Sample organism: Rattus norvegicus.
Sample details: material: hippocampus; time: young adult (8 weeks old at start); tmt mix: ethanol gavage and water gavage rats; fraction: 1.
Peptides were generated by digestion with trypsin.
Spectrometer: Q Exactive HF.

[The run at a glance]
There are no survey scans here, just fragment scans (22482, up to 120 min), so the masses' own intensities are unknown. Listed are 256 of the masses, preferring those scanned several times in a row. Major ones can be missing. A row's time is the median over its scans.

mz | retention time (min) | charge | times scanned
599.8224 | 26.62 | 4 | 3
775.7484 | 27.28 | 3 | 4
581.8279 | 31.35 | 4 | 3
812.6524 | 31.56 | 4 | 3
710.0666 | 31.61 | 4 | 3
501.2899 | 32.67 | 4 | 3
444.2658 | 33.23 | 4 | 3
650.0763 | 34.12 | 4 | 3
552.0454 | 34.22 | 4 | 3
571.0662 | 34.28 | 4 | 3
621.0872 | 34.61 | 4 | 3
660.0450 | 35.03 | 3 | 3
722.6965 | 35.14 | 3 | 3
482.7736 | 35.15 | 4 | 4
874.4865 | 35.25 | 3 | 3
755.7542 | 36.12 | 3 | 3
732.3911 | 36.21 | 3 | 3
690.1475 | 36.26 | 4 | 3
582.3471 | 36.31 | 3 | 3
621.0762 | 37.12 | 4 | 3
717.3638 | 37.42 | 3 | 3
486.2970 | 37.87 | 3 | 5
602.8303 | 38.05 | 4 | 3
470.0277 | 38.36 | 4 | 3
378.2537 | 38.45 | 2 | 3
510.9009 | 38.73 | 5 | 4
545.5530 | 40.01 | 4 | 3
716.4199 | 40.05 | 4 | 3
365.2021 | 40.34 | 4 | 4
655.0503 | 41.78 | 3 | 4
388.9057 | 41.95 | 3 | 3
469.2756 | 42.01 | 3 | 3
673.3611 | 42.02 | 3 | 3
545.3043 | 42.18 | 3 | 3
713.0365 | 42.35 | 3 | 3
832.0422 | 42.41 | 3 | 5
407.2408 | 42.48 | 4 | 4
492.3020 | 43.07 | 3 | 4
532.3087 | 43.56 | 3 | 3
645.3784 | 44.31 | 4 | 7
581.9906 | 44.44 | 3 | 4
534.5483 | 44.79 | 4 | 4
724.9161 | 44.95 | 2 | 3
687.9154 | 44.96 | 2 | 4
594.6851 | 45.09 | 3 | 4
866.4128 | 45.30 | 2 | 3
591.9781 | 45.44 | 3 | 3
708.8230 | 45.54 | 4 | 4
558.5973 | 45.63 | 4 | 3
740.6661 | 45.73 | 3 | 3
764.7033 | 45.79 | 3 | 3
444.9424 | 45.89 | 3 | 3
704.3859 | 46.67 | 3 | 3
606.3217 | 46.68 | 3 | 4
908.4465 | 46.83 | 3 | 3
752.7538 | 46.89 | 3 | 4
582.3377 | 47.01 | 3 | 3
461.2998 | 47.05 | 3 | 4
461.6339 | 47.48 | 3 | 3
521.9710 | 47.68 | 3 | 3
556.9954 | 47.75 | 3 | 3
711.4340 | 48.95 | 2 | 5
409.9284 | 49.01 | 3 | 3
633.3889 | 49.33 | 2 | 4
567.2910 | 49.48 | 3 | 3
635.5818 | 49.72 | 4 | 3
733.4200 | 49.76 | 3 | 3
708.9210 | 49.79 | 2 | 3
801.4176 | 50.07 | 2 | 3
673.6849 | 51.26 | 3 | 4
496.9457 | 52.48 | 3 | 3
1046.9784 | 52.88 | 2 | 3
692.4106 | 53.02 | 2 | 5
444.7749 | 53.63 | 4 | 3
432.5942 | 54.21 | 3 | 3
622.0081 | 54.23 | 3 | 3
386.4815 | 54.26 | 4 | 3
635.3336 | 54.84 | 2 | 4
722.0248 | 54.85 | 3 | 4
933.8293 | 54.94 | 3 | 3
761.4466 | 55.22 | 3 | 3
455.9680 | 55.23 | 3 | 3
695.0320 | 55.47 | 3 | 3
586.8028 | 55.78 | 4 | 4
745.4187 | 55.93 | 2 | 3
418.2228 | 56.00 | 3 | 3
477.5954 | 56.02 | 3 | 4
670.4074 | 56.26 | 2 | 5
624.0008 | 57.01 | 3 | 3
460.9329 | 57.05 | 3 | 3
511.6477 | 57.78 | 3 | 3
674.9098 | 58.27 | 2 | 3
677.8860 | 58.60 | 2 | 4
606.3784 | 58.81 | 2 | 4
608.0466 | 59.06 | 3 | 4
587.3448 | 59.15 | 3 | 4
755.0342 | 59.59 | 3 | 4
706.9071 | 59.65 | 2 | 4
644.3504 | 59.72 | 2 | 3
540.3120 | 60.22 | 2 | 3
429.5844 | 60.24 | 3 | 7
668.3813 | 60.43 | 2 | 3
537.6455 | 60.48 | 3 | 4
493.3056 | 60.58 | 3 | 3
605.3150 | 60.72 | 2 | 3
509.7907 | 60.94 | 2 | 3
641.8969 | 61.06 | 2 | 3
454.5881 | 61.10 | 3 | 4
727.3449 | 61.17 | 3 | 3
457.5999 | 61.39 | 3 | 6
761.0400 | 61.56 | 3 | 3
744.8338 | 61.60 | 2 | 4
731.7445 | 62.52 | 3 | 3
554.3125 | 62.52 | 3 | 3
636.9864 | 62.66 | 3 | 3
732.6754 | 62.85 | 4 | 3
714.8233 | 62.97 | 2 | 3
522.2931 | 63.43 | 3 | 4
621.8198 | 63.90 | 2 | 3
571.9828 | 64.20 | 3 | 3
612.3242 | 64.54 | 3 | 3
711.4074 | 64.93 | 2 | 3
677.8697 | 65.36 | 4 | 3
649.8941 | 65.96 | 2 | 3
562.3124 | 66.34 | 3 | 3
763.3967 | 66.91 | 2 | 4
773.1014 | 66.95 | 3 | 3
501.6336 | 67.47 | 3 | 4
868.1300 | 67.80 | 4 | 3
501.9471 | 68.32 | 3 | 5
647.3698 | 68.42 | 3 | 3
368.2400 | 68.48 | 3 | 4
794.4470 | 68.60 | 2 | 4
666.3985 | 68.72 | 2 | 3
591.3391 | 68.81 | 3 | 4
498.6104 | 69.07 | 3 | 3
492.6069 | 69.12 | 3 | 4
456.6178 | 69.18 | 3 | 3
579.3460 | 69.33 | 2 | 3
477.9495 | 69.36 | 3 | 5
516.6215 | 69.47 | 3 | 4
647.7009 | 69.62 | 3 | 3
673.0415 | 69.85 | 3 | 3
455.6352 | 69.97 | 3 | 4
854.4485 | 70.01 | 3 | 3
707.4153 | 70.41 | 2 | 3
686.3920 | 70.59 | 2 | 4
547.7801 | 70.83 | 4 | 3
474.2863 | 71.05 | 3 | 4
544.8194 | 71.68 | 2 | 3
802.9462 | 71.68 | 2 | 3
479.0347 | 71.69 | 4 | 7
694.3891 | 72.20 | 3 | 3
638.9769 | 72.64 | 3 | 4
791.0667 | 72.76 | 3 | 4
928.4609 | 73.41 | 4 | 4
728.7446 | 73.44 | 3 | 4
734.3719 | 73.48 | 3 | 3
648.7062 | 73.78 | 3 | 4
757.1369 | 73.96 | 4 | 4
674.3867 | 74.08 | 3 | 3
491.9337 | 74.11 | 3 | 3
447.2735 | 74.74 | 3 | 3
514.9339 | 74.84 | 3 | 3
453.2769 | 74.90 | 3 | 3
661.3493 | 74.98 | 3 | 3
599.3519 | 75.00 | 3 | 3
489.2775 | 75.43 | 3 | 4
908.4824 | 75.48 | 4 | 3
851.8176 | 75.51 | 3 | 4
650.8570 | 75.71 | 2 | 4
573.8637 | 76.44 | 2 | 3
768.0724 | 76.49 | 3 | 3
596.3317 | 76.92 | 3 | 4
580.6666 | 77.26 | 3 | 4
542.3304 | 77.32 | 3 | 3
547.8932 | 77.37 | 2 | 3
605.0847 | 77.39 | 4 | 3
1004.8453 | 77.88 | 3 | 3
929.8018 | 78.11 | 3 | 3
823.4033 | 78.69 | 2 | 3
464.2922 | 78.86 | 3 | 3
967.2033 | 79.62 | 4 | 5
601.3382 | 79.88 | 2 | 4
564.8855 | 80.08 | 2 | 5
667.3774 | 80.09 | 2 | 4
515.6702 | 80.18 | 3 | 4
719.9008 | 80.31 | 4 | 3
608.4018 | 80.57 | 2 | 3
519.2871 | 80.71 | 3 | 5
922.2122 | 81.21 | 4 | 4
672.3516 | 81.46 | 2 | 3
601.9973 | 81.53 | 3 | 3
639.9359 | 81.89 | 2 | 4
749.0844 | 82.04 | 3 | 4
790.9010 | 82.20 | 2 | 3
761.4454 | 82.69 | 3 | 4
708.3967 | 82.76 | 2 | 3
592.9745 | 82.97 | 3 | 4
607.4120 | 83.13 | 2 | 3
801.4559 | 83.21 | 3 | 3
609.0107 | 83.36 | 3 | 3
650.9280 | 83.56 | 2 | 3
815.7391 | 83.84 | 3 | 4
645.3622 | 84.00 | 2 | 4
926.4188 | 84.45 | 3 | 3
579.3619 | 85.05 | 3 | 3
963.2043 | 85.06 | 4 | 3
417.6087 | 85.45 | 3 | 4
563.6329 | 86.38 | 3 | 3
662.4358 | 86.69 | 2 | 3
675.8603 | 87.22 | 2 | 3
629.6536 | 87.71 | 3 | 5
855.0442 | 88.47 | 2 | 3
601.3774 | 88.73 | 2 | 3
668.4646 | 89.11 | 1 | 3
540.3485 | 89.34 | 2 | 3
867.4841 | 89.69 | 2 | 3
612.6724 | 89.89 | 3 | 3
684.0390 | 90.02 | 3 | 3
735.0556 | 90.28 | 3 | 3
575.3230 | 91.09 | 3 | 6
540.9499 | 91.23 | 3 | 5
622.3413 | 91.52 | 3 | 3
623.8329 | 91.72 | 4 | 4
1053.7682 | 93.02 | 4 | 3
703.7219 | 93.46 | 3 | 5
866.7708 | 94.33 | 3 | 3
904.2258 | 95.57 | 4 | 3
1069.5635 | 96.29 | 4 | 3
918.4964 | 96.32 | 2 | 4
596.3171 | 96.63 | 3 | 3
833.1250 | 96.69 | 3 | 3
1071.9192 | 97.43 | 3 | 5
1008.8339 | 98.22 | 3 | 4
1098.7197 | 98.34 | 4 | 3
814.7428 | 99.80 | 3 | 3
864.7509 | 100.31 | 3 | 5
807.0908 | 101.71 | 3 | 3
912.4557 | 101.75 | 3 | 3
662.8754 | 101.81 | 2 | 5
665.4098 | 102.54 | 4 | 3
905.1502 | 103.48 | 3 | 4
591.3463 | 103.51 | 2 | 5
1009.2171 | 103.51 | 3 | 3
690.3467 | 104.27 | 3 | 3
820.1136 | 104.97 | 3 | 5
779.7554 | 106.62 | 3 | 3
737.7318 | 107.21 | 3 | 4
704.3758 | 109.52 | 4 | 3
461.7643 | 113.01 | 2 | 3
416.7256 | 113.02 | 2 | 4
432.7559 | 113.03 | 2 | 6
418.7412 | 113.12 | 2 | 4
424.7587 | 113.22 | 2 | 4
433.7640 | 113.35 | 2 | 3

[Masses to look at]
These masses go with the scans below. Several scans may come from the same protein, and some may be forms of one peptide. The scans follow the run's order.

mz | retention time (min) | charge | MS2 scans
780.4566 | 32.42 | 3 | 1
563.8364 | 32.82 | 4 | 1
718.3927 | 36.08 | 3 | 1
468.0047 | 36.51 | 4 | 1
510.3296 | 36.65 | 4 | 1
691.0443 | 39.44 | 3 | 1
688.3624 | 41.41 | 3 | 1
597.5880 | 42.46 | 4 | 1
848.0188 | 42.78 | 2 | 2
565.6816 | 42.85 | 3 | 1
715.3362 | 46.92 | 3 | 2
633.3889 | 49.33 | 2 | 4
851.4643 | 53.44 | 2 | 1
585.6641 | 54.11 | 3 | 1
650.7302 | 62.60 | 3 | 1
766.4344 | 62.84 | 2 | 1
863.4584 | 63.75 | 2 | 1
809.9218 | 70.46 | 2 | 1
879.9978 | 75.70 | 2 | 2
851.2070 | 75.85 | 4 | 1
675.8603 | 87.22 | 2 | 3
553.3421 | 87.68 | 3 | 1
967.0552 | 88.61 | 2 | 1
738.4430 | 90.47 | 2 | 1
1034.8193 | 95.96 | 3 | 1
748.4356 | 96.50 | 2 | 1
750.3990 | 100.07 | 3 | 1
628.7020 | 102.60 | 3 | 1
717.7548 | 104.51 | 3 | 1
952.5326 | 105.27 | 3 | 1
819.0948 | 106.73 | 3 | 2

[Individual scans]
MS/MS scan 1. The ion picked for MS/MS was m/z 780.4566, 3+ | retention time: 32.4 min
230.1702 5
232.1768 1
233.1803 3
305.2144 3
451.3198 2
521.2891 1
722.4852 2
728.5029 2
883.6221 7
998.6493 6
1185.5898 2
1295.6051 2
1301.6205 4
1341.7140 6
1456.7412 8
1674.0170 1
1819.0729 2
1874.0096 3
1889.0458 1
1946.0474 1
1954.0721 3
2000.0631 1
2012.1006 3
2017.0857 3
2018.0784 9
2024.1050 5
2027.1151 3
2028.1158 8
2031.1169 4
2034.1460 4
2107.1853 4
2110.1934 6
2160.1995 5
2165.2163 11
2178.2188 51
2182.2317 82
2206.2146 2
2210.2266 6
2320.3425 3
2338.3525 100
Match: [+304.2071]-SESGK[+304.2071]EDDK[+304.2071]K[+304.2071]
Probability correct: 0.90
Source protein: Translocation protein SEC62 (Sec62, Q7TP42)
Interpreted peaks: {"b8": 1456.74, "y2": 883.62, "b7": 1341.71, "y3": 998.65, "tag ion": 305.21, "y8": 1819.07, "y1": 451.32, "b2": 521.29, "b9": 1889.05}

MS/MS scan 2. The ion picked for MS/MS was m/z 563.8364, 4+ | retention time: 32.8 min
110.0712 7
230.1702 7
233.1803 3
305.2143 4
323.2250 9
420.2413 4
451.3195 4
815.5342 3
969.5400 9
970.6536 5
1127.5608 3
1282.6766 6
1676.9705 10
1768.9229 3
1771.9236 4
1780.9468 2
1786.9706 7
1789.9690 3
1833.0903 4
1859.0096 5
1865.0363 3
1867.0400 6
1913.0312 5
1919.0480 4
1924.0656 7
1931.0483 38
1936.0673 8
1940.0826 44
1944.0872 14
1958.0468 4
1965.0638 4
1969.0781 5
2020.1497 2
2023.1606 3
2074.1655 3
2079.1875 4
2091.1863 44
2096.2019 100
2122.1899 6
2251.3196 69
Match: [+304.2071]-DGEK[+304.2071]EDSK[+304.2071]K[+304.2071]
Probability correct: 0.90
Source protein: Translocation protein SEC62 (Sec62, Q7TP42)
Interpreted peaks: {"b6": 1282.68, "y3": 970.65, "y8": 1833.09, "tag ion": 305.21, "b1": 420.24, "y1": 451.32}

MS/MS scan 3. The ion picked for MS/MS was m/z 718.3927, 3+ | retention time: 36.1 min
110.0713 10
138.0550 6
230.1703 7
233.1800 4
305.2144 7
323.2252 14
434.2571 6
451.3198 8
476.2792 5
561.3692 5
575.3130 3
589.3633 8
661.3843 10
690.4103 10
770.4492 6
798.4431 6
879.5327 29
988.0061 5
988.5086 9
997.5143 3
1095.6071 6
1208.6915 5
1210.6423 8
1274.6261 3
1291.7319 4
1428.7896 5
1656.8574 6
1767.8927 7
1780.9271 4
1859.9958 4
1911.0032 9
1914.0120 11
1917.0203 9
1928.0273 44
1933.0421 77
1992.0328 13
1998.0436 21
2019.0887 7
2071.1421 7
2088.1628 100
Match: [+304.2071]-ELNHM[+15.9949]LTDTGNRK[+304.2071]
Probability correct: 0.99
Source protein: Protein S100-A16 (S100a16, A6J6N9)
Interpreted peaks: {"y5": 879.53, "b3": 661.38, "H immonium": 110.07, "y1": 451.32, "b8-CH4SO": 1210.64, "tag ion": 305.21, "a4": 770.45, "b4": 798.44, "b1": 434.26, "y7": 1095.61, "y10-CH4SO": 1428.79, "y8": 1208.69, "y9-CH4SO": 1291.73, "b8": 1274.63}

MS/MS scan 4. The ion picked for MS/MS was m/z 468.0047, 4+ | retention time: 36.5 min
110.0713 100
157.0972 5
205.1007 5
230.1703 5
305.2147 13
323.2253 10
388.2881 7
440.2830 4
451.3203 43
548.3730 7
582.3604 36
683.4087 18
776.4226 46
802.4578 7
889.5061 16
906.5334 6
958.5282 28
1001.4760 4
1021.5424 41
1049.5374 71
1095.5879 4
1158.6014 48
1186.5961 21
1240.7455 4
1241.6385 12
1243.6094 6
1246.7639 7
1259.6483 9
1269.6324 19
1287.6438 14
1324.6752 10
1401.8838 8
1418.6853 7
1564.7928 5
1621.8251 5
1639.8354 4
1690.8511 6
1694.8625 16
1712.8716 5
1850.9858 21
Match: [+304.2071]-RAEDLC[+57.0215]HTMK[+304.2071]
Probability correct: 0.99
Source protein: Leucine zipper protein 1 (Luzp1, Q9ESV1)
Interpreted peaks: {"H immonium": 110.07, "b6": 1049.54, "a7": 1158.60, "b4": 776.42, "y1": 451.32, "a6": 1021.54, "y2": 582.36, "b7": 1186.60, "b8-H2O": 1269.63, "y3": 683.41, "b5": 889.51, "b8": 1287.64, "tag ion": 305.21, "a8": 1259.65, "b9": 1418.69, "y4-H2O": 802.46}

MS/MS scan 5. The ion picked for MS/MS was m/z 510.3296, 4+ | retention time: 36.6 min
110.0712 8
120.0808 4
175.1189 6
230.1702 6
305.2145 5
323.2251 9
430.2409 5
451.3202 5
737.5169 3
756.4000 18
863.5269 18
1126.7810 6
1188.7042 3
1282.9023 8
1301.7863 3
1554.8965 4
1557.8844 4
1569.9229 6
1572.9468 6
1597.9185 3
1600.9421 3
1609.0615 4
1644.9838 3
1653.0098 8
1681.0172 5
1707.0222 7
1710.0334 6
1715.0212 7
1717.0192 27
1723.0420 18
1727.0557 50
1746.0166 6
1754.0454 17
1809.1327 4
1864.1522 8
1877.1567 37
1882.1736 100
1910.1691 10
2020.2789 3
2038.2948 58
Match: [+304.2071]-K[+304.2071]IK[+304.2071]PQTPASR
Probability correct: 0.90
Source protein: Peroxiredoxin-like 2A (Prxl2a, Q6AXX6)
Interpreted peaks: {"prec": 2038.29, "y7": 756.40, "b3": 1282.90, "y1": 175.12, "y4": 430.24, "tag ion": 305.21, "b6": 1609.06, "y8": 1188.70, "y9": 1301.79, "b1": 737.52}

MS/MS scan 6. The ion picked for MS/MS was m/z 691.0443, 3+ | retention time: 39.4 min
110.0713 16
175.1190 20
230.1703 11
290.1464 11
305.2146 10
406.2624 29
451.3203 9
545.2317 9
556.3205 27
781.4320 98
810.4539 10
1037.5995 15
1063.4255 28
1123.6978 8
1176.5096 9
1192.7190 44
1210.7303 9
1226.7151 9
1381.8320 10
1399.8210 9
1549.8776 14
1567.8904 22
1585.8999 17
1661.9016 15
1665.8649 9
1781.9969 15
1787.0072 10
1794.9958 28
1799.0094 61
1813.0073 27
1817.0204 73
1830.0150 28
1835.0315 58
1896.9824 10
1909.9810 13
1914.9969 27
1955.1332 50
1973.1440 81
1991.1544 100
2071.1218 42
Match: [+304.2071]-TPTK[+304.2071]SS[+79.9663]PQPAAAAR
Probability correct: 0.90
Source protein: RIKEN cDNA B630019K06 gene (Fbxl17l1, A0ABK0LW38)
Interpreted peaks: {"y8": 781.43, "b6-H3PO4": 1192.72, "prec": 2071.12, "b1": 406.26, "y6": 556.32, "y13-H3PO4": 1567.89, "y1": 175.12, "tag ion": 305.21, "y13": 1665.86, "b5": 1123.70}

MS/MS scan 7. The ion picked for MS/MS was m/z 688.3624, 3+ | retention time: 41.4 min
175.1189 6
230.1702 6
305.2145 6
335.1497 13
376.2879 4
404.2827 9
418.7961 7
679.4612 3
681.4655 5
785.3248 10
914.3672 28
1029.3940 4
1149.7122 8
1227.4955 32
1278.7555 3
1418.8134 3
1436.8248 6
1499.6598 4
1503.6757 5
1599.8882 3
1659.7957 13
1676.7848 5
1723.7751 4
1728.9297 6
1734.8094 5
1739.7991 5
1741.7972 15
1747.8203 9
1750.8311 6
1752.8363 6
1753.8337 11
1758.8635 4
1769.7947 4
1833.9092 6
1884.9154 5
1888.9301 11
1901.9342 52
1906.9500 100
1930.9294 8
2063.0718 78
Match: [+304.2071]-VK[+304.2071]PTDEGTYEC[+57.0215]R
Probability correct: 0.99
Source protein: Ig-like domain-containing protein (A0ABK0LXE8)
Interpreted peaks: {"prec": 2063.07, "y10": 1227.50, "y7": 914.37, "y2": 335.15, "y11": 1659.80, "y6": 785.32, "b1": 404.28, "b5": 1149.71, "b2^2": 418.80, "b8": 1436.82, "y1": 175.12, "b10": 1728.93, "tag ion": 305.21, "a1": 376.29, "y8": 1029.39, "b6": 1278.76, "b8-H2O": 1418.81, "b9": 1599.89}

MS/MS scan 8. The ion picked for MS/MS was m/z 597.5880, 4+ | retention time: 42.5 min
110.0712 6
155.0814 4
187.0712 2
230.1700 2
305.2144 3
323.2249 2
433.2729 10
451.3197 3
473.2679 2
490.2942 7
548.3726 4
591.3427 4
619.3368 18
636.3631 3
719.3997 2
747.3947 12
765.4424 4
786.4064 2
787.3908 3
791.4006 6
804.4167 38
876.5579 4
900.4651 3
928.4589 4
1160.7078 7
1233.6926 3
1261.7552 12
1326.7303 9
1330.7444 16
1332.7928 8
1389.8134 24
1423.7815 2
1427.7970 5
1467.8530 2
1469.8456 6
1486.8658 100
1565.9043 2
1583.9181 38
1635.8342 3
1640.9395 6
Match: [+304.2071]-QGEQGPPGATGNIATRPK[+304.2071]
Probability correct: 0.99
Source protein: Muscular LMNA-interacting protein (Mlip, A0A096MK47)
Interpreted peaks: {"y12": 1486.87, "b5": 804.42, "y13": 1583.92, "y11": 1389.81, "b3": 619.34, "y9": 1261.76, "b4": 747.39, "b1": 433.27, "y10": 1332.79, "b2": 490.29, "y8": 1160.71, "y14": 1640.94, "y12-NH3": 1469.85, "a3": 591.34, "int(GP)": 155.08, "y2": 548.37, "y5": 876.56, "b5-NH3": 787.39, "y1": 451.32, "tag ion": 305.21, "b2-NH3": 473.27, "b5-H2O": 786.41, "y13-H2O": 1565.90, "a4": 719.40, "int(GE)": 187.07}

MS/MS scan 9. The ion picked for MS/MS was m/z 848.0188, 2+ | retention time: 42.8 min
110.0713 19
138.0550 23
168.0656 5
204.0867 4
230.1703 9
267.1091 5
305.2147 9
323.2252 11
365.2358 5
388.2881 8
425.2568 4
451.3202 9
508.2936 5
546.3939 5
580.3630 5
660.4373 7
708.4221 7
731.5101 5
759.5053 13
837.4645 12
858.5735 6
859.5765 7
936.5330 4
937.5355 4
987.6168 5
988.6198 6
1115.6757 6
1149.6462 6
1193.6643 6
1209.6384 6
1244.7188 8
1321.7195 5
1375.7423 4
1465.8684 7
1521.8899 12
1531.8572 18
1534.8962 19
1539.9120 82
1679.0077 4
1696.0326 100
Match: K[+304.2071]LNVVEQEK[+304.2071]
Probability correct: 0.85
Close rivals: [+304.2071]-KLNVVEQEK[+304.2071], 0.10
The site of the modification is ambiguous.
Source protein: Alpha-enolase (Eno1, P04764)
Interpreted peaks, assuming the first: {"b4": 759.51, "y4": 837.46, "y1": 451.32, "tag ion": 305.21, "b8": 1244.72, "y3": 708.42, "b3": 660.44, "b5 M+1": 859.58, "b5": 858.57, "y7": 1149.65, "b7": 1115.68, "y2": 580.36, "a4": 731.51, "b2": 546.39, "b6": 987.62, "y5 M+1": 937.54, "y5": 936.53}

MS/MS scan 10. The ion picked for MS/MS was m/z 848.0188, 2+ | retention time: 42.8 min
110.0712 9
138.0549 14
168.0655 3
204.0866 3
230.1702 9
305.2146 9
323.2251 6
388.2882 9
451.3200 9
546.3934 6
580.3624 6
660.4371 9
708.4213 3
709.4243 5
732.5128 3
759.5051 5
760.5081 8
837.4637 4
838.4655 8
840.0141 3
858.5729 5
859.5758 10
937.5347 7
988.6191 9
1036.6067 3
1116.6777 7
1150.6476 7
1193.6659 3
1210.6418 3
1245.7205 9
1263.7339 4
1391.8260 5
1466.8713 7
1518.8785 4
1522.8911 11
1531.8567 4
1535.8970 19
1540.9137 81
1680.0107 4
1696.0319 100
Same precursor as scan 9 and at about the same time. The peaks in common include scan 9's b2, b3, b4, b5, y1, y2, y3 and y4.
Match: K[+304.2071]LNVVEQEK[+304.2071]
Probability correct: 0.85
Source protein: Alpha-enolase (Eno1, P04764)
Interpreted peaks: {"y1": 451.32, "b3": 660.44, "tag ion": 305.21, "y2": 580.36, "b2": 546.39, "b4": 759.51, "b5": 858.57, "y4": 837.46, "y3": 708.42}

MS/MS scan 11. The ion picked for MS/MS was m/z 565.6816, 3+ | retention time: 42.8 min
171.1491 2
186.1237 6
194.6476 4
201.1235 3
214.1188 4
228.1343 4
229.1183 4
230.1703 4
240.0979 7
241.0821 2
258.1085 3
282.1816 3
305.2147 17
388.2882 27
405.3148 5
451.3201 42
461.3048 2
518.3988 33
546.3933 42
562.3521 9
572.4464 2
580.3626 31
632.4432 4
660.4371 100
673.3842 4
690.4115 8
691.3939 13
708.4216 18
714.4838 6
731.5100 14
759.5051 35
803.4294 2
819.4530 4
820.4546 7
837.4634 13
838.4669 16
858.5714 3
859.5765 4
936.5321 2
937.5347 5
Same neutral mass as scan 9, at another charge and at about the same time. Recurring here: that scan's b3, b4, b5, y1, y2, y3, y4 and y5.
Match: K[+304.2071]LNVVEQEK[+304.2071]
Probability correct: 0.98
Source protein: Alpha-enolase (Eno1, P04764)
Interpreted peaks: {"b3": 660.44, "y1": 451.32, "b2": 546.39, "b4": 759.51, "a2": 518.40, "y2": 580.36, "y3": 708.42, "tag ion": 305.21, "a4": 731.51, "y3-NH3": 691.39, "y4": 837.46, "y2-H2O": 562.35, "y3-H2O": 690.41, "int(EQ-H2O)": 240.10, "int(NV-CO)": 186.12, "a1": 405.31, "y4-H2O": 819.45, "int(LN)": 228.13, "int(VE)": 229.12, "a3": 632.44, "int(NV)": 214.12, "b5": 858.57, "int(EQ)": 258.11, "int(VE-CO)": 201.12, "y5": 936.53}

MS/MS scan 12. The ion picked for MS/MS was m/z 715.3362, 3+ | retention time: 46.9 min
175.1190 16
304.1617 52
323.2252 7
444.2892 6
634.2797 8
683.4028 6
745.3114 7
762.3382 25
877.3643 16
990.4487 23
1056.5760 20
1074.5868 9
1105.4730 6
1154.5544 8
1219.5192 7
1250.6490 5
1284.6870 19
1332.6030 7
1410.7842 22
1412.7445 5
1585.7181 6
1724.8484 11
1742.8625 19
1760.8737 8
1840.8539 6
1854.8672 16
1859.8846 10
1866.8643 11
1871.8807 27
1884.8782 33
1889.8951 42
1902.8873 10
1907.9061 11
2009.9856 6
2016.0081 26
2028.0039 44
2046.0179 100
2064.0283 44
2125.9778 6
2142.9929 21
Match: [+304.2071]-RPSS[+79.9663]LNDLDQSQDER
Probability correct: 0.60
Close rivals: [+304.2071]-RPS[+79.9663]SLNDLDQSQDER, 0.40
The site of the modification is ambiguous.
Source protein: Janus kinase and microtubule interacting protein 3 (Jakmip3, D3ZXX4)
Interpreted peaks, assuming the first: {"y2": 304.16, "y6": 762.34, "y8": 990.45, "b7-H3PO4": 1056.58, "b13-H3PO4": 1742.86, "b9-H3PO4": 1284.69, "y1": 175.12, "y7": 877.36, "b7": 1154.55, "y5": 634.28, "y10": 1219.52, "y11": 1332.60, "y6-NH3": 745.31, "y14-H3PO4": 1585.72, "b13": 1840.85, "y9": 1105.47, "b10-H3PO4": 1412.74}

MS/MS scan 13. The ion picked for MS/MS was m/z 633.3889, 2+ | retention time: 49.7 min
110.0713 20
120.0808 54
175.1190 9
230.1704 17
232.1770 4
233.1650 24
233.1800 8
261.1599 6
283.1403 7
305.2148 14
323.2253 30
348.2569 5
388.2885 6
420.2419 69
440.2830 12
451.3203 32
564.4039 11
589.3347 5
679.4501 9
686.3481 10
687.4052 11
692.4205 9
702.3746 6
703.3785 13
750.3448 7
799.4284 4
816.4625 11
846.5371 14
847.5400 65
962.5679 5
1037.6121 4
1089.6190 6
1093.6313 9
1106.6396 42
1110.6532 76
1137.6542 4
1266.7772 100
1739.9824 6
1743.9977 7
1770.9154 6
Match: no reliable match

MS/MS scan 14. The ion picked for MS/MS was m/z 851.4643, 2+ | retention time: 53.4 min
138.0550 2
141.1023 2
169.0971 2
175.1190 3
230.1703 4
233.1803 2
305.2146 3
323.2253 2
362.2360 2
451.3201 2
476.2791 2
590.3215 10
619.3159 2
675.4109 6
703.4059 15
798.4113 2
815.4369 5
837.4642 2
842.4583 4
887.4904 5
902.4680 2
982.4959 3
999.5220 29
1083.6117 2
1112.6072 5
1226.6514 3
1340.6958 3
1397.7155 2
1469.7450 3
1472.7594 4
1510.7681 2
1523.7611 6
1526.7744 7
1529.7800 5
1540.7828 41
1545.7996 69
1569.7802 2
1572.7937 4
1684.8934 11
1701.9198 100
Match: [+304.2071]-GNNLPSPVGNSVSR
Probability correct: 0.99
Source protein: Formin-like 2 (Fmnl2, A0ABK0LBX3)
Interpreted peaks: {"prec": 1701.92, "y10": 999.52, "b4": 703.41, "b3": 590.32, "a4": 675.41, "y8": 815.44, "y11": 1112.61, "b6": 887.49, "prec-H2O^2": 842.46, "y12": 1226.65, "y1": 175.12, "tag ion": 305.21, "y13": 1340.70, "y10-NH3": 982.50, "y9": 902.47, "y6": 619.32, "b2": 476.28, "b1": 362.24, "b8": 1083.61, "y8-NH3": 798.41}

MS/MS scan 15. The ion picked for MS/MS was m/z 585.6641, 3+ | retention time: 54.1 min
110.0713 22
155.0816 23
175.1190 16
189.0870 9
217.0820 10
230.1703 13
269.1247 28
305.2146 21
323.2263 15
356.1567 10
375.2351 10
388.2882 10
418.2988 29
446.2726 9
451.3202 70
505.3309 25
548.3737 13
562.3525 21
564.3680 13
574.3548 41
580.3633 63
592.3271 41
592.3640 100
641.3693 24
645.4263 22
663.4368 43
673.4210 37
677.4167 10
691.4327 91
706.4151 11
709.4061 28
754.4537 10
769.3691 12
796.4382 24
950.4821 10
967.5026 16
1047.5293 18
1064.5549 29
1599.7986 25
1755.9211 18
Match: [+304.2071]-ISSVPGNSEEK[+304.2071]
Probability correct: 0.99
Source protein: G protein-activated inward rectifier potassium channel 1 (Kcnj3, P63251)
Interpreted peaks: {"b3": 592.36, "b4": 691.43, "y1": 451.32, "y2": 580.36, "a4": 663.44, "b3-H2O": 574.35, "b4-H2O": 673.42, "b1": 418.30, "y7": 1064.55, "int(PGN)": 269.12, "y3": 709.41, "b2": 505.33, "y4": 796.44, "int(PG)": 155.08, "y2-H2O": 562.35, "tag ion": 305.21, "y7-NH3": 1047.53, "y6": 967.50, "a3": 564.37, "int(SE)": 217.08, "y6-NH3": 950.48, "int(PGNS)": 356.16, "int(SE-CO)": 189.09}

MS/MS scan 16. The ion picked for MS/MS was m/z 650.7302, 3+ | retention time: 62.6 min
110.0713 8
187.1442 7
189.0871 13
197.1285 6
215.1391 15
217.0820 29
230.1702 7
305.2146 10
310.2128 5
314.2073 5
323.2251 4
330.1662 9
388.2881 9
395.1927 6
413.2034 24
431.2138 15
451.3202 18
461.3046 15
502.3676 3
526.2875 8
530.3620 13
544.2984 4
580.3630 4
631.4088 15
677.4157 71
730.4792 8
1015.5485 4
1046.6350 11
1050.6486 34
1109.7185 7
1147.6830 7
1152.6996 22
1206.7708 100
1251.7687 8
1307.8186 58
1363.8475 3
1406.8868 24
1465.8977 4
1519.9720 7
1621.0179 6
Match: SEITLVTPK[+304.2071]PEK[+304.2071]
Probability correct: 0.99
Source protein: Coatomer subunit gamma-2 (Copg2, D4ABY2)
Interpreted peaks: {"y5": 1206.77, "y3": 677.42, "y6": 1307.82, "b2": 217.08, "b4-H2O": 413.20, "y7": 1406.89, "y1": 451.32, "int(TPK[+304.2071])": 631.41, "int(IT)": 215.14, "b4": 431.21, "a2": 189.09, "int(PK[+304.2071])": 530.36, "tag ion": 305.21, "b3": 330.17, "b5-H2O": 526.29, "int(VTPK[+304.2071])": 730.48, "int(IT-CO)": 187.14, "y4": 1109.72, "y8": 1519.97, "y9": 1621.02, "int(IT-H2O)": 197.13, "int(TLV)": 314.21, "y2": 580.36, "b5": 544.30, "int(PK[+304.2071]-CO)": 502.37}

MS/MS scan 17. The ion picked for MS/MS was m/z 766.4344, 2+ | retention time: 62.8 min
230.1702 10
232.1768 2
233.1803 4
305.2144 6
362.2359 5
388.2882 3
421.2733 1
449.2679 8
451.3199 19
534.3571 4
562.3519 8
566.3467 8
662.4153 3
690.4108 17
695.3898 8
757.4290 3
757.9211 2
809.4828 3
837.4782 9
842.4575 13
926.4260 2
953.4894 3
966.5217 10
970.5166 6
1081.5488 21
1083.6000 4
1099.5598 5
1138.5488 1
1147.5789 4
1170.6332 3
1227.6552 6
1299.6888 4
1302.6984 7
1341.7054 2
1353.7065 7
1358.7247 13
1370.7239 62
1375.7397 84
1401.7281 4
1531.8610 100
Match: [+304.2071]-GSLQFEDK[+304.2071]
Probability correct: 0.99
Source protein: Cullin-5 (Cul5, Q9JJ31)
Interpreted peaks: {"prec": 1531.86, "b7": 1081.55, "y1": 451.32, "b4": 690.41, "y4": 842.46, "b6": 966.52, "b5": 837.48, "b2": 449.27, "b3": 562.35, "y2": 566.35, "y3": 695.39, "tag ion": 305.21, "y5": 970.52, "b1": 362.24, "a3": 534.36, "y6": 1083.60, "a4": 662.42, "y7": 1170.63, "a5": 809.48, "y5-NH3": 953.49, "prec-H2O^2": 757.43, "prec-NH3^2": 757.92, "a2": 421.27}

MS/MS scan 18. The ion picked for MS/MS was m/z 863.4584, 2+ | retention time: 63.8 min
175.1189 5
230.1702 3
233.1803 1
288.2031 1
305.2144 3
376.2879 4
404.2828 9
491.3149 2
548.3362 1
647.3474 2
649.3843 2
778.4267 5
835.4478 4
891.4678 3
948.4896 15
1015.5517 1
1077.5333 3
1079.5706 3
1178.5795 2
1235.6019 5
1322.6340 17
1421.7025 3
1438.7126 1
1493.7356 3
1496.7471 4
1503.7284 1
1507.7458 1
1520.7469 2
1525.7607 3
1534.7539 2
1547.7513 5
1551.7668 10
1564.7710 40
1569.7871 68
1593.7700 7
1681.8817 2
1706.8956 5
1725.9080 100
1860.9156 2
Match: [+304.2071]-VSGTEGPFGTSNIR
Probability correct: 0.99
Source protein: Nischarin (Nisch, Q4G017)
Interpreted peaks: {"prec": 1725.91, "y13": 1322.63, "y9": 948.49, "b1": 404.28, "b5": 778.43, "y1": 175.12, "y12": 1235.60, "b6": 835.45, "a1": 376.29, "tag ion": 305.21, "y10": 1077.53, "b8": 1079.57, "y8": 891.47, "b2": 491.31, "b4": 649.38, "y6": 647.35, "y11": 1178.58, "b3": 548.34, "b12": 1438.71, "y2": 288.20}

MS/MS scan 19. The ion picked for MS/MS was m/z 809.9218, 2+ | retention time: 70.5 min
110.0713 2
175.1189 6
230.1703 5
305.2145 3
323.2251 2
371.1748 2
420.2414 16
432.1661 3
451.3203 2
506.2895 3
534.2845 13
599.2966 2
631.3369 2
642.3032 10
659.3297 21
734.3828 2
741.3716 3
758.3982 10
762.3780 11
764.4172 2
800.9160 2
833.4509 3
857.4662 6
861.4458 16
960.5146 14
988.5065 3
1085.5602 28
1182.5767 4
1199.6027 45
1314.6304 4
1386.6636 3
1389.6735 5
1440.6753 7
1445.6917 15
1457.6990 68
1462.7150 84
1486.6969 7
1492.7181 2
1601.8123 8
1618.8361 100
Match: [+304.2071]-DNPMVVPLC[+57.0215]NR
Probability correct: 0.99
Source protein: Valine--tRNA ligase (Vars1, Q04462)
Interpreted peaks: {"prec": 1618.84, "y10": 1199.60, "y9": 1085.56, "y5": 659.33, "b5": 861.45, "b1": 420.24, "b6": 960.51, "b2": 534.28, "b4": 762.38, "y6": 758.40, "y5-NH3": 642.30, "y1": 175.12, "y7": 857.47, "y10-NH3": 1182.58, "a5": 833.45, "y8": 988.51, "a2": 506.29, "tag ion": 305.21, "y6-NH3": 741.37, "y3-NH3": 432.17, "a4": 734.38, "int(PLC[+57.0215])": 371.17, "b3": 631.34, "prec-H2O^2": 800.92}

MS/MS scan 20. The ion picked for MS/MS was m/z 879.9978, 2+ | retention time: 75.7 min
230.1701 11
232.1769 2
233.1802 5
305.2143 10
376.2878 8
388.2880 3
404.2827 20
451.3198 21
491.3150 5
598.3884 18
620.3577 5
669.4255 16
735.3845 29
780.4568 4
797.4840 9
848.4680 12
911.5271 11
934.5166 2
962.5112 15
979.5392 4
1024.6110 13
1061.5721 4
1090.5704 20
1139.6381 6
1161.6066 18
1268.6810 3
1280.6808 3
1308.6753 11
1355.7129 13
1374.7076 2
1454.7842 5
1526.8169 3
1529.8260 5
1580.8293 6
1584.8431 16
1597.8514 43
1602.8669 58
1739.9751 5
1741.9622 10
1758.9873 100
Match: [+304.2071]-VSEDLNQAFK[+304.2071]
Probability correct: 0.99
Source protein: Cullin-5 (Cul5, Q9JJ31)
Interpreted peaks: {"prec": 1758.99, "b4": 735.38, "y1": 451.32, "b7": 1090.57, "b1": 404.28, "y2": 598.39, "b8": 1161.61, "y3": 669.43, "b6": 962.51, "y9": 1355.71, "y6": 1024.61, "b5": 848.47, "b9": 1308.68, "y5": 911.53, "tag ion": 305.21, "y4": 797.48, "a1": 376.29, "y7": 1139.64, "b3": 620.36, "b2": 491.32, "y4-NH3": 780.46, "y8": 1268.68, "a9": 1280.68, "a6": 934.52}

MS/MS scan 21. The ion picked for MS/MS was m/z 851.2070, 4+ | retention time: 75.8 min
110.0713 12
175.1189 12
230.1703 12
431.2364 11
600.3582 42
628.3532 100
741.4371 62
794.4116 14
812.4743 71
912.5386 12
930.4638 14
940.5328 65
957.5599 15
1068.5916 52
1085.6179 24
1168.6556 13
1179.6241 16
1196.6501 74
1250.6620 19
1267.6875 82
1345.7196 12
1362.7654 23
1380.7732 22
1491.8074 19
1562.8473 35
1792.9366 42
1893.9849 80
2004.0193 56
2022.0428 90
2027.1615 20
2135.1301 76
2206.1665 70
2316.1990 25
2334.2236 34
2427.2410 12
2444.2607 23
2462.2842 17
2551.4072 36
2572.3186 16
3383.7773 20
Match: [+304.2071]-WHLAQQQAIQTTEAEK[+304.2071]QELEQQR
Probability correct: 0.95
Source protein: Switching B-cell complex subunit SWAP70 (Swap70, D3ZRE7)
Interpreted peaks: {"b2": 628.35, "y14": 2022.04, "b8": 1267.69, "y13": 1893.98, "y15": 2135.13, "b7": 1196.65, "b4": 812.47, "y16": 2206.17, "b5": 940.53, "b3": 741.44, "y14-H2O": 2004.02, "b6": 1068.59, "a2": 600.36, "y12": 1792.94, "y10": 1562.85, "y17": 2334.22, "y17-H2O": 2316.20, "y18-H2O": 2444.26, "y8": 1362.77, "b9": 1380.77, "b8-NH3": 1250.66, "y9": 1491.81, "y18": 2462.28, "y19-H2O": 2572.32, "b7-NH3": 1179.62, "y7": 930.46, "a7": 1168.66, "H immonium": 110.07, "a5": 912.54, "y1": 175.12, "y3": 431.24}

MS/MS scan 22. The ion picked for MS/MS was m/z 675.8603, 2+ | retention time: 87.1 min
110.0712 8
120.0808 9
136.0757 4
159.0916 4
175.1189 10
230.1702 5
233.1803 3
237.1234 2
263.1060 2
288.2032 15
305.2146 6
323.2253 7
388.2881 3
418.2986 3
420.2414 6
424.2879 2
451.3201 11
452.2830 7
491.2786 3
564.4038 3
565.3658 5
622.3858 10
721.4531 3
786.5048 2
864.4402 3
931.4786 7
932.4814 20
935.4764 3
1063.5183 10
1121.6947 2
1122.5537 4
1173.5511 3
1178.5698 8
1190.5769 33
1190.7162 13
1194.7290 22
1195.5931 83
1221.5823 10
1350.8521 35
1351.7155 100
Match: [+304.2071]-DAWWAEIR
Probability correct: 0.90
Source protein: C2 calcium-dependent domain containing 5 (C2cd5, A0ABK0LND7)
Interpreted peaks: {"y2": 288.20, "b6": 1063.52, "y1": 175.12, "y7": 931.48, "b1": 420.24, "tag ion": 305.21, "W immonium": 159.09, "b2": 491.28}

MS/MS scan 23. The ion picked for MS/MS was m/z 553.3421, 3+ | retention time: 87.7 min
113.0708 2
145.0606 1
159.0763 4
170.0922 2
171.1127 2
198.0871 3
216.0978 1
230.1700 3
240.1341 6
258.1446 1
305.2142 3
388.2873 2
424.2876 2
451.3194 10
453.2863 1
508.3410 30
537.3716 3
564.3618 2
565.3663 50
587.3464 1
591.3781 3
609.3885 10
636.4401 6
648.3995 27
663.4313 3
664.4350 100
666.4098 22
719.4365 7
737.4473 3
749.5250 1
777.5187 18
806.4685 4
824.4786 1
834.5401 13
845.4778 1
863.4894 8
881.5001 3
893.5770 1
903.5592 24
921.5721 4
Match: [+304.2071]-FLVIGSAGTGK[+304.2071]
Probability correct: 0.99
Source protein: Ras-related protein Rab-4B (Rab4b, P51146)
Interpreted peaks: {"b3": 664.44, "b2": 565.37, "y2": 508.34, "y4-H2O": 648.40, "b6-H2O": 903.56, "y4": 666.41, "b4": 777.52, "b5": 834.54, "y3": 609.39, "y1": 451.32, "y7-H2O": 863.49, "y5-H2O": 719.44, "int(IGS-H2O)": 240.13, "a3": 636.44, "int(SA)": 159.08, "y6-H2O": 806.47, "b6": 921.57, "tag ion": 305.21, "y5": 737.45, "int(GSA-H2O)": 198.09, "a2": 537.37, "y3-H2O": 591.38, "y7": 881.50, "int(IG)": 171.11, "a1": 424.29, "int(GS)": 145.06, "a6": 893.58, "int(IGS)": 258.14, "y6": 824.48, "int(GSA)": 216.10, "a4": 749.53}

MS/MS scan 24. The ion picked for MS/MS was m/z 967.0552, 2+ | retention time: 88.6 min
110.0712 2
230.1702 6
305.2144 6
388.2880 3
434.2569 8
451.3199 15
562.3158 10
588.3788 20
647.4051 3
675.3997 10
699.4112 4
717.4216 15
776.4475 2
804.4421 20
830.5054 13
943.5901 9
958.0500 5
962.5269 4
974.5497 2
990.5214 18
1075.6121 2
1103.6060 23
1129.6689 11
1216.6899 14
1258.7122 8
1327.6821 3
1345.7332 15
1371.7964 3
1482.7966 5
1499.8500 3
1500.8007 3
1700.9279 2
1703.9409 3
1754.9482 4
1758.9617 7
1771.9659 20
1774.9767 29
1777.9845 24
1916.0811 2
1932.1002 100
Match: [+304.2071]-EQIEWLIEHK[+304.2071]
Probability correct: 0.99
Source protein: Cullin-5 (Cul5, Q9JJ31)
Interpreted peaks: {"b6": 1103.61, "b4": 804.44, "y2": 588.38, "b5": 990.52, "y1": 451.32, "y3": 717.42, "b8": 1345.73, "b7": 1216.69, "y4": 830.51, "y6": 1129.67, "b2": 562.32, "b3": 675.40, "y5": 943.59, "b1": 434.26, "y7": 1258.71, "tag ion": 305.21, "b9": 1482.80, "prec-H2O^2": 958.05, "a5": 962.53, "y3-H2O": 699.41, "y9": 1499.85, "y8": 1371.80, "a3": 647.41, "H immonium": 110.07, "a6": 1075.61, "a4": 776.45}

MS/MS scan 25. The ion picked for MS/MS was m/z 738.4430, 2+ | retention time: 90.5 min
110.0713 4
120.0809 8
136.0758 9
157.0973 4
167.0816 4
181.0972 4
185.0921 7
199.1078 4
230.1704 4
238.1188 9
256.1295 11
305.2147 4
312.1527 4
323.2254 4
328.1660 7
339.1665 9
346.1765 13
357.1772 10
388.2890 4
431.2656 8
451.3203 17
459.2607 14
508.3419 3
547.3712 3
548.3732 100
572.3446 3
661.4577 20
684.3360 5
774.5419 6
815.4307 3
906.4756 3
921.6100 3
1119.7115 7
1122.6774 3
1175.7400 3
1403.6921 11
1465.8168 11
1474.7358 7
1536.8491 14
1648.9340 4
Match: [+304.2071]-YSM[+15.9949]LIPK[+304.2071]
Probability correct: 0.75
Source protein: RCG43128 (rCG_43128, A6IWB8), if the peptide is right
Interpreted peaks: {"y2": 548.37, "y3": 661.46, "y1": 451.32, "Y immonium": 136.08, "y4": 774.54, "b3-H2O": 684.34, "tag ion": 305.21, "b4": 815.43}

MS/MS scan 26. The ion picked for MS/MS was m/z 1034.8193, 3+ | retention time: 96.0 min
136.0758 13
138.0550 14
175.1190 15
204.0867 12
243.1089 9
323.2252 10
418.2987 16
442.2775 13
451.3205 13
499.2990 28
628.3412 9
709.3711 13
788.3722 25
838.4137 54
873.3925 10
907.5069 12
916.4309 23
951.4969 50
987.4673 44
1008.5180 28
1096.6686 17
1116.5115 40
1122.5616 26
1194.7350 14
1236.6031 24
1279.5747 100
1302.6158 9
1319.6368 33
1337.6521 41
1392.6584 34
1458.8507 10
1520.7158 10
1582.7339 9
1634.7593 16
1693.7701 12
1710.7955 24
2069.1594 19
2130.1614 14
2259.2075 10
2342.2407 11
Match: [+304.2071]-LMC[+57.0215]ELGNNTMNQIYEAQC[+57.0215]EGPGIR
Probability correct: 0.99
Source protein: Arf-GAP with coiled-coil, ANK repeat and PH domain-containing protein (Acap3, A0A8I6A5L6)
Interpreted peaks: {"y11": 1279.57, "b4": 838.41, "b5": 951.50, "y9": 987.47, "b9": 1337.65, "y10": 1116.51, "y12": 1392.66, "b9-H2O": 1319.64, "y5": 499.30, "b6": 1008.52, "b7": 1122.56, "y7": 788.37, "b8": 1236.60, "b12": 1710.80, "y8": 916.43, "b1": 418.30, "y14": 1634.76, "y1": 175.12, "b3": 709.37, "y4": 442.28, "Y immonium": 136.08, "b12-NH3": 1693.77, "y13": 1520.72, "b11": 1582.73, "y6": 628.34, "int(NQ)": 243.11}

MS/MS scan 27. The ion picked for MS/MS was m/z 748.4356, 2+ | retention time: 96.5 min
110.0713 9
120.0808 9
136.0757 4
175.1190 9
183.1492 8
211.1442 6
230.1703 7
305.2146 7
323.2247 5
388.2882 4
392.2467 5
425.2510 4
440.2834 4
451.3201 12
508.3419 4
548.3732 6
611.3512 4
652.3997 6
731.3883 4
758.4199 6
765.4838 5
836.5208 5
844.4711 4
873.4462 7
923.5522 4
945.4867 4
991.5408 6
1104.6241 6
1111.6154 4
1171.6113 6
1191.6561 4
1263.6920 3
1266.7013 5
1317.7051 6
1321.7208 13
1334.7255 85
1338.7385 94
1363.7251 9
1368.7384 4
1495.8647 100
Match: [+304.2071]-SLFLASMGPLR
Probability correct: 0.90
Source protein: RIKEN cDNA B630019K06 gene (Fbxl17l1, A0ABK0LW38)
Interpreted peaks: {"prec": 1495.86, "F immonium": 120.08, "y1": 175.12, "tag ion": 305.21, "b3": 652.40, "y9": 991.54, "y10": 1104.62, "b1": 392.25, "b4": 765.48, "b5": 836.52, "b6": 923.55, "y4-NH3": 425.25, "b8": 1111.62, "y8": 844.47, "y7": 731.39}

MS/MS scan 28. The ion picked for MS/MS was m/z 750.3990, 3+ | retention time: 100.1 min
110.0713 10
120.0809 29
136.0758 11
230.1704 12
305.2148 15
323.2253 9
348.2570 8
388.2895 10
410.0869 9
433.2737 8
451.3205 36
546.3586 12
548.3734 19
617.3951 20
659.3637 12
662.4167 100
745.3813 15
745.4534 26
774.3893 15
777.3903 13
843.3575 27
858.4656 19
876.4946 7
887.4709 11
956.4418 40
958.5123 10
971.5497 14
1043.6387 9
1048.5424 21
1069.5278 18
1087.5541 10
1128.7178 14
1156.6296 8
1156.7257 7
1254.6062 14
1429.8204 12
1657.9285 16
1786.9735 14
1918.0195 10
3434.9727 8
Match: [+304.2071]-S[+79.9663]QENILQGFSVPNK[+304.2071]
Probability correct: 0.90
Source protein: Leucine zipper protein 1 (Luzp1, Q9ESV1)
Interpreted peaks: {"y3": 662.42, "b5": 956.44, "y1": 451.32, "F immonium": 120.08, "b4": 843.36, "b5-H3PO4": 858.47, "b6": 1069.53, "tag ion": 305.21, "b4-H3PO4": 745.38, "b6-H3PO4": 971.55, "b8": 1254.61, "b8-H3PO4": 1156.63}

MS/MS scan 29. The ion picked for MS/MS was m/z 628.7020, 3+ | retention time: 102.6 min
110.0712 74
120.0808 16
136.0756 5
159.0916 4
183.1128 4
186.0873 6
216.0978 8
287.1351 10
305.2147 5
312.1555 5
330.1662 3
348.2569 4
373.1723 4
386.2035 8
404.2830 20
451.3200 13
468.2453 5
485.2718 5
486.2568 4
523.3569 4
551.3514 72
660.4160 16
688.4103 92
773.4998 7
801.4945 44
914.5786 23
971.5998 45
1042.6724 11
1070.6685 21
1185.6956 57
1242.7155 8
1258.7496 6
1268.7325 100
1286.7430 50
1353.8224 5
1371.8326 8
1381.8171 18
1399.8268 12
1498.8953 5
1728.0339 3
Match: no peptide assigned

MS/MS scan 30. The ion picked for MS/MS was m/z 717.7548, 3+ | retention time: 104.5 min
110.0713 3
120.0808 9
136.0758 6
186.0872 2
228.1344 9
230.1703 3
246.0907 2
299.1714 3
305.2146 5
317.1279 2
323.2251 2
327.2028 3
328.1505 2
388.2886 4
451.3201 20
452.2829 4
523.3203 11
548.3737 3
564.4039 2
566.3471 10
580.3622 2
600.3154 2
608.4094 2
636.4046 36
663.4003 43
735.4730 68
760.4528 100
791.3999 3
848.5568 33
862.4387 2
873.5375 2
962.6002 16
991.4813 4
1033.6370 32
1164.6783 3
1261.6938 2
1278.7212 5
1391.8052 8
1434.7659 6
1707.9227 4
Match: [+304.2071]-FAIVLNAMNLPPDK[+304.2071]
Probability correct: 0.99
Source protein: Formin-like 2 (Fmnl2, A0ABK0LBX3)
Interpreted peaks: {"y4": 760.45, "b4": 735.47, "y3": 663.40, "b3": 636.40, "b5": 848.56, "b7": 1033.64, "y1": 451.32, "b6": 962.60, "b2": 523.32, "y2": 566.35, "int(LN)": 228.13, "F immonium": 120.08, "b10": 1391.81, "tag ion": 305.21, "b9": 1278.72, "b1": 452.28, "b8": 1164.68, "int(LNA)": 299.17, "int(VLN)": 327.20, "int(NAM)": 317.13, "a3": 608.41, "int(NA)": 186.09, "int(MN)": 246.09, "y5": 873.54, "b9-NH3": 1261.69}

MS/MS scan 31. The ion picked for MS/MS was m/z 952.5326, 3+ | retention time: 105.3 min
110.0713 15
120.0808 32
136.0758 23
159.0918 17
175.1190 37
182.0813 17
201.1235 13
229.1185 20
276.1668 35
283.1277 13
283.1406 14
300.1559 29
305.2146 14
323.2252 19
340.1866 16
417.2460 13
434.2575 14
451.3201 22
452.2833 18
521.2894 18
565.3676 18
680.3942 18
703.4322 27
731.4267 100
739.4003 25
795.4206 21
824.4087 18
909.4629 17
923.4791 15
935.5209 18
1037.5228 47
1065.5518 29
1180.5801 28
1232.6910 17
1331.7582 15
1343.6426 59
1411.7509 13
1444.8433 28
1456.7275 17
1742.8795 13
Match: [+304.2071]-ESPLPGQANNVLVLDRPLLIETY
Probability correct: 0.90
Source protein: Tumor protein p63-regulated gene 1-like protein (Tprg1l, A8WCF8)
Interpreted peaks: {"b4": 731.43, "y12": 1444.84, "a4": 703.43, "Y immonium": 136.08, "b2": 521.29, "y1": 182.08, "y10": 1232.69, "y11": 1331.76, "int(PGQ)": 283.14, "tag ion": 305.21, "b1": 434.26, "b11": 1411.75, "y2": 283.13}

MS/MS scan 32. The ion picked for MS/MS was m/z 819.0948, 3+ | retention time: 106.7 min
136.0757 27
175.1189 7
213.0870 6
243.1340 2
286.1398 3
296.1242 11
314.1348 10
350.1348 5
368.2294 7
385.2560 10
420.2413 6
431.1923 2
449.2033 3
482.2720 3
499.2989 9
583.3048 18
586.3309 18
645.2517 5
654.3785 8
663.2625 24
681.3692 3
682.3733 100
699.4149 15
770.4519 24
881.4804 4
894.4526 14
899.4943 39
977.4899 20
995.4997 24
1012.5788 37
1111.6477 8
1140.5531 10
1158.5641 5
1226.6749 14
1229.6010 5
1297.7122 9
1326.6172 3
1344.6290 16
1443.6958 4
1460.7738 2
Match: [+304.2071]-DYVPDTYADVIEALSNPIR
Probability correct: 0.99
Source protein: 1-phosphatidylinositol 4,5-bisphosphate phosphodiesterase beta-1 (Plcb1, P10687)
Interpreted peaks: {"b3": 682.37, "y8": 899.49, "y9": 1012.58, "Y immonium": 136.08, "y7": 770.45, "int(PDTYAD)": 663.26, "b6": 995.50, "b6-H2O": 977.49, "y5": 586.33, "b2": 583.30, "b9": 1344.63, "y6": 699.41, "y11": 1226.67, "b5": 894.45, "int(PDT-H2O)": 296.12, "int(PDT)": 314.13, "b7-H2O": 1140.55, "y3": 385.26, "y4": 499.30, "y12": 1297.71, "a3": 654.38, "y10": 1111.65, "y3-NH3": 368.23, "y1": 175.12, "int(PD)": 213.09, "b1": 420.24, "b7": 1158.56, "b8": 1229.60, "int(YAD)": 350.13, "b10": 1443.70, "y8-H2O": 881.48, "int(ADV)": 286.14, "b9-H2O": 1326.62, "y4-NH3": 482.27, "int(YADV)": 449.20, "int(IE)": 243.13, "y13": 1460.77}

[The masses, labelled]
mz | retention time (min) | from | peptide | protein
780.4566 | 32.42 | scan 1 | [+304.2071]-SESGK[+304.2071]EDDK[+304.2071]K[+304.2071] | Sec62
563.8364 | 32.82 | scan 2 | [+304.2071]-DGEK[+304.2071]EDSK[+304.2071]K[+304.2071] | Sec62
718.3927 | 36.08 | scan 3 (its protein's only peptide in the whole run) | [+304.2071]-ELNHM[+15.9949]LTDTGNRK[+304.2071] | S100a16 (rests on one peptide)
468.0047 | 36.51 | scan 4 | [+304.2071]-RAEDLC[+57.0215]HTMK[+304.2071] | Luzp1
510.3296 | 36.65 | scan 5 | [+304.2071]-K[+304.2071]IK[+304.2071]PQTPASR | Prxl2a
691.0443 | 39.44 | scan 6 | [+304.2071]-TPTK[+304.2071]SS[+79.9663]PQPAAAAR | Fbxl17l1
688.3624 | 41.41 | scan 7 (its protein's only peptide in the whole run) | [+304.2071]-VK[+304.2071]PTDEGTYEC[+57.0215]R | Ig-like domain-containing protein (A0ABK0LXE8) (rests on one peptide)
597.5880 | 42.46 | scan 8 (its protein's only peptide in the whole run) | [+304.2071]-QGEQGPPGATGNIATRPK[+304.2071] | Mlip (rests on one peptide)
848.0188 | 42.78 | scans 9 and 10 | K[+304.2071]LNVVEQEK[+304.2071] | Eno1
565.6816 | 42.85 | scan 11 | K[+304.2071]LNVVEQEK[+304.2071] | Eno1
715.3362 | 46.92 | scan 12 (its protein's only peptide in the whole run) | [+304.2071]-RPSS[+79.9663]LNDLDQSQDER (site uncertain) | Jakmip3 (rests on one peptide)
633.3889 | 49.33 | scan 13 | unknown | -
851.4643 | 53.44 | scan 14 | [+304.2071]-GNNLPSPVGNSVSR | Fmnl2
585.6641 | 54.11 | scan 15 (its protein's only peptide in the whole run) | [+304.2071]-ISSVPGNSEEK[+304.2071] | Kcnj3 (rests on one peptide)
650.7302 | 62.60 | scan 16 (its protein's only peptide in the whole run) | SEITLVTPK[+304.2071]PEK[+304.2071] | Copg2 (rests on one peptide)
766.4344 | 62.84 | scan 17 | [+304.2071]-GSLQFEDK[+304.2071] | Cul5
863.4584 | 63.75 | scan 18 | [+304.2071]-VSGTEGPFGTSNIR | Nisch
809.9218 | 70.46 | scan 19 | [+304.2071]-DNPMVVPLC[+57.0215]NR | Vars1
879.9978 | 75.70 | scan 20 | [+304.2071]-VSEDLNQAFK[+304.2071] | Cul5
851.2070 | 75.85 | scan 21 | [+304.2071]-WHLAQQQAIQTTEAEK[+304.2071]QELEQQR | Swap70
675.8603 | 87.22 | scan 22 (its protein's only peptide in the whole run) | [+304.2071]-DAWWAEIR | C2cd5 (rests on one peptide)
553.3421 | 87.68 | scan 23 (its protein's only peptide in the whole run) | [+304.2071]-FLVIGSAGTGK[+304.2071] | Rab4b (rests on one peptide)
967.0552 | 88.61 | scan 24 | [+304.2071]-EQIEWLIEHK[+304.2071] | Cul5
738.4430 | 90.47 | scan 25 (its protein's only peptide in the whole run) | [+304.2071]-YSM[+15.9949]LIPK[+304.2071] (uncertain) | RCG43128 (A6IWB8), if the peptide is right (rests on one peptide)
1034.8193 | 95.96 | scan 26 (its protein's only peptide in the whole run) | [+304.2071]-LMC[+57.0215]ELGNNTMNQIYEAQC[+57.0215]EGPGIR | Acap3 (rests on one peptide)
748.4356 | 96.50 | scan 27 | [+304.2071]-SLFLASMGPLR | Fbxl17l1
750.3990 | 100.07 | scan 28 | [+304.2071]-S[+79.9663]QENILQGFSVPNK[+304.2071] | Luzp1
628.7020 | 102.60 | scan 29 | unknown | -
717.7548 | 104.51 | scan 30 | [+304.2071]-FAIVLNAMNLPPDK[+304.2071] | Fmnl2
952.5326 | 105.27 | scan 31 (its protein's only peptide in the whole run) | [+304.2071]-ESPLPGQANNVLVLDRPLLIETY | Tprg1l (rests on one peptide)
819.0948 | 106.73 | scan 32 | [+304.2071]-DYVPDTYADVIEALSNPIR | Plcb1

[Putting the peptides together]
- Scans 1 and 2: 2 peptides of Translocation protein SEC62 (Sec62, Q7TP42). These scans cover residues 322-331 and 351-359 of its 605 residues.
- Scans 4 and 28: 2 peptides of Leucine zipper protein 1 (Luzp1, Q9ESV1). These scans cover residues 84-93 and 612-625 of its 1051 residues.
- Scans 6 and 27: 2 peptides of RIKEN cDNA B630019K06 gene (Fbxl17l1, A0ABK0LW38). These scans cover residues 37-50 and 157-167 of its 332 residues.
- Scans 14 and 30: 2 peptides of Formin-like 2 (Fmnl2, A0ABK0LBX3). These scans cover residues 35-48 and 178-191 of its 1098 residues.
- Scans 17, 20 and 24: 3 peptides of Cullin-5 (Cul5, Q9JJ31). These scans cover residues 11-18, 502-511 and 755-764 of its 780 residues.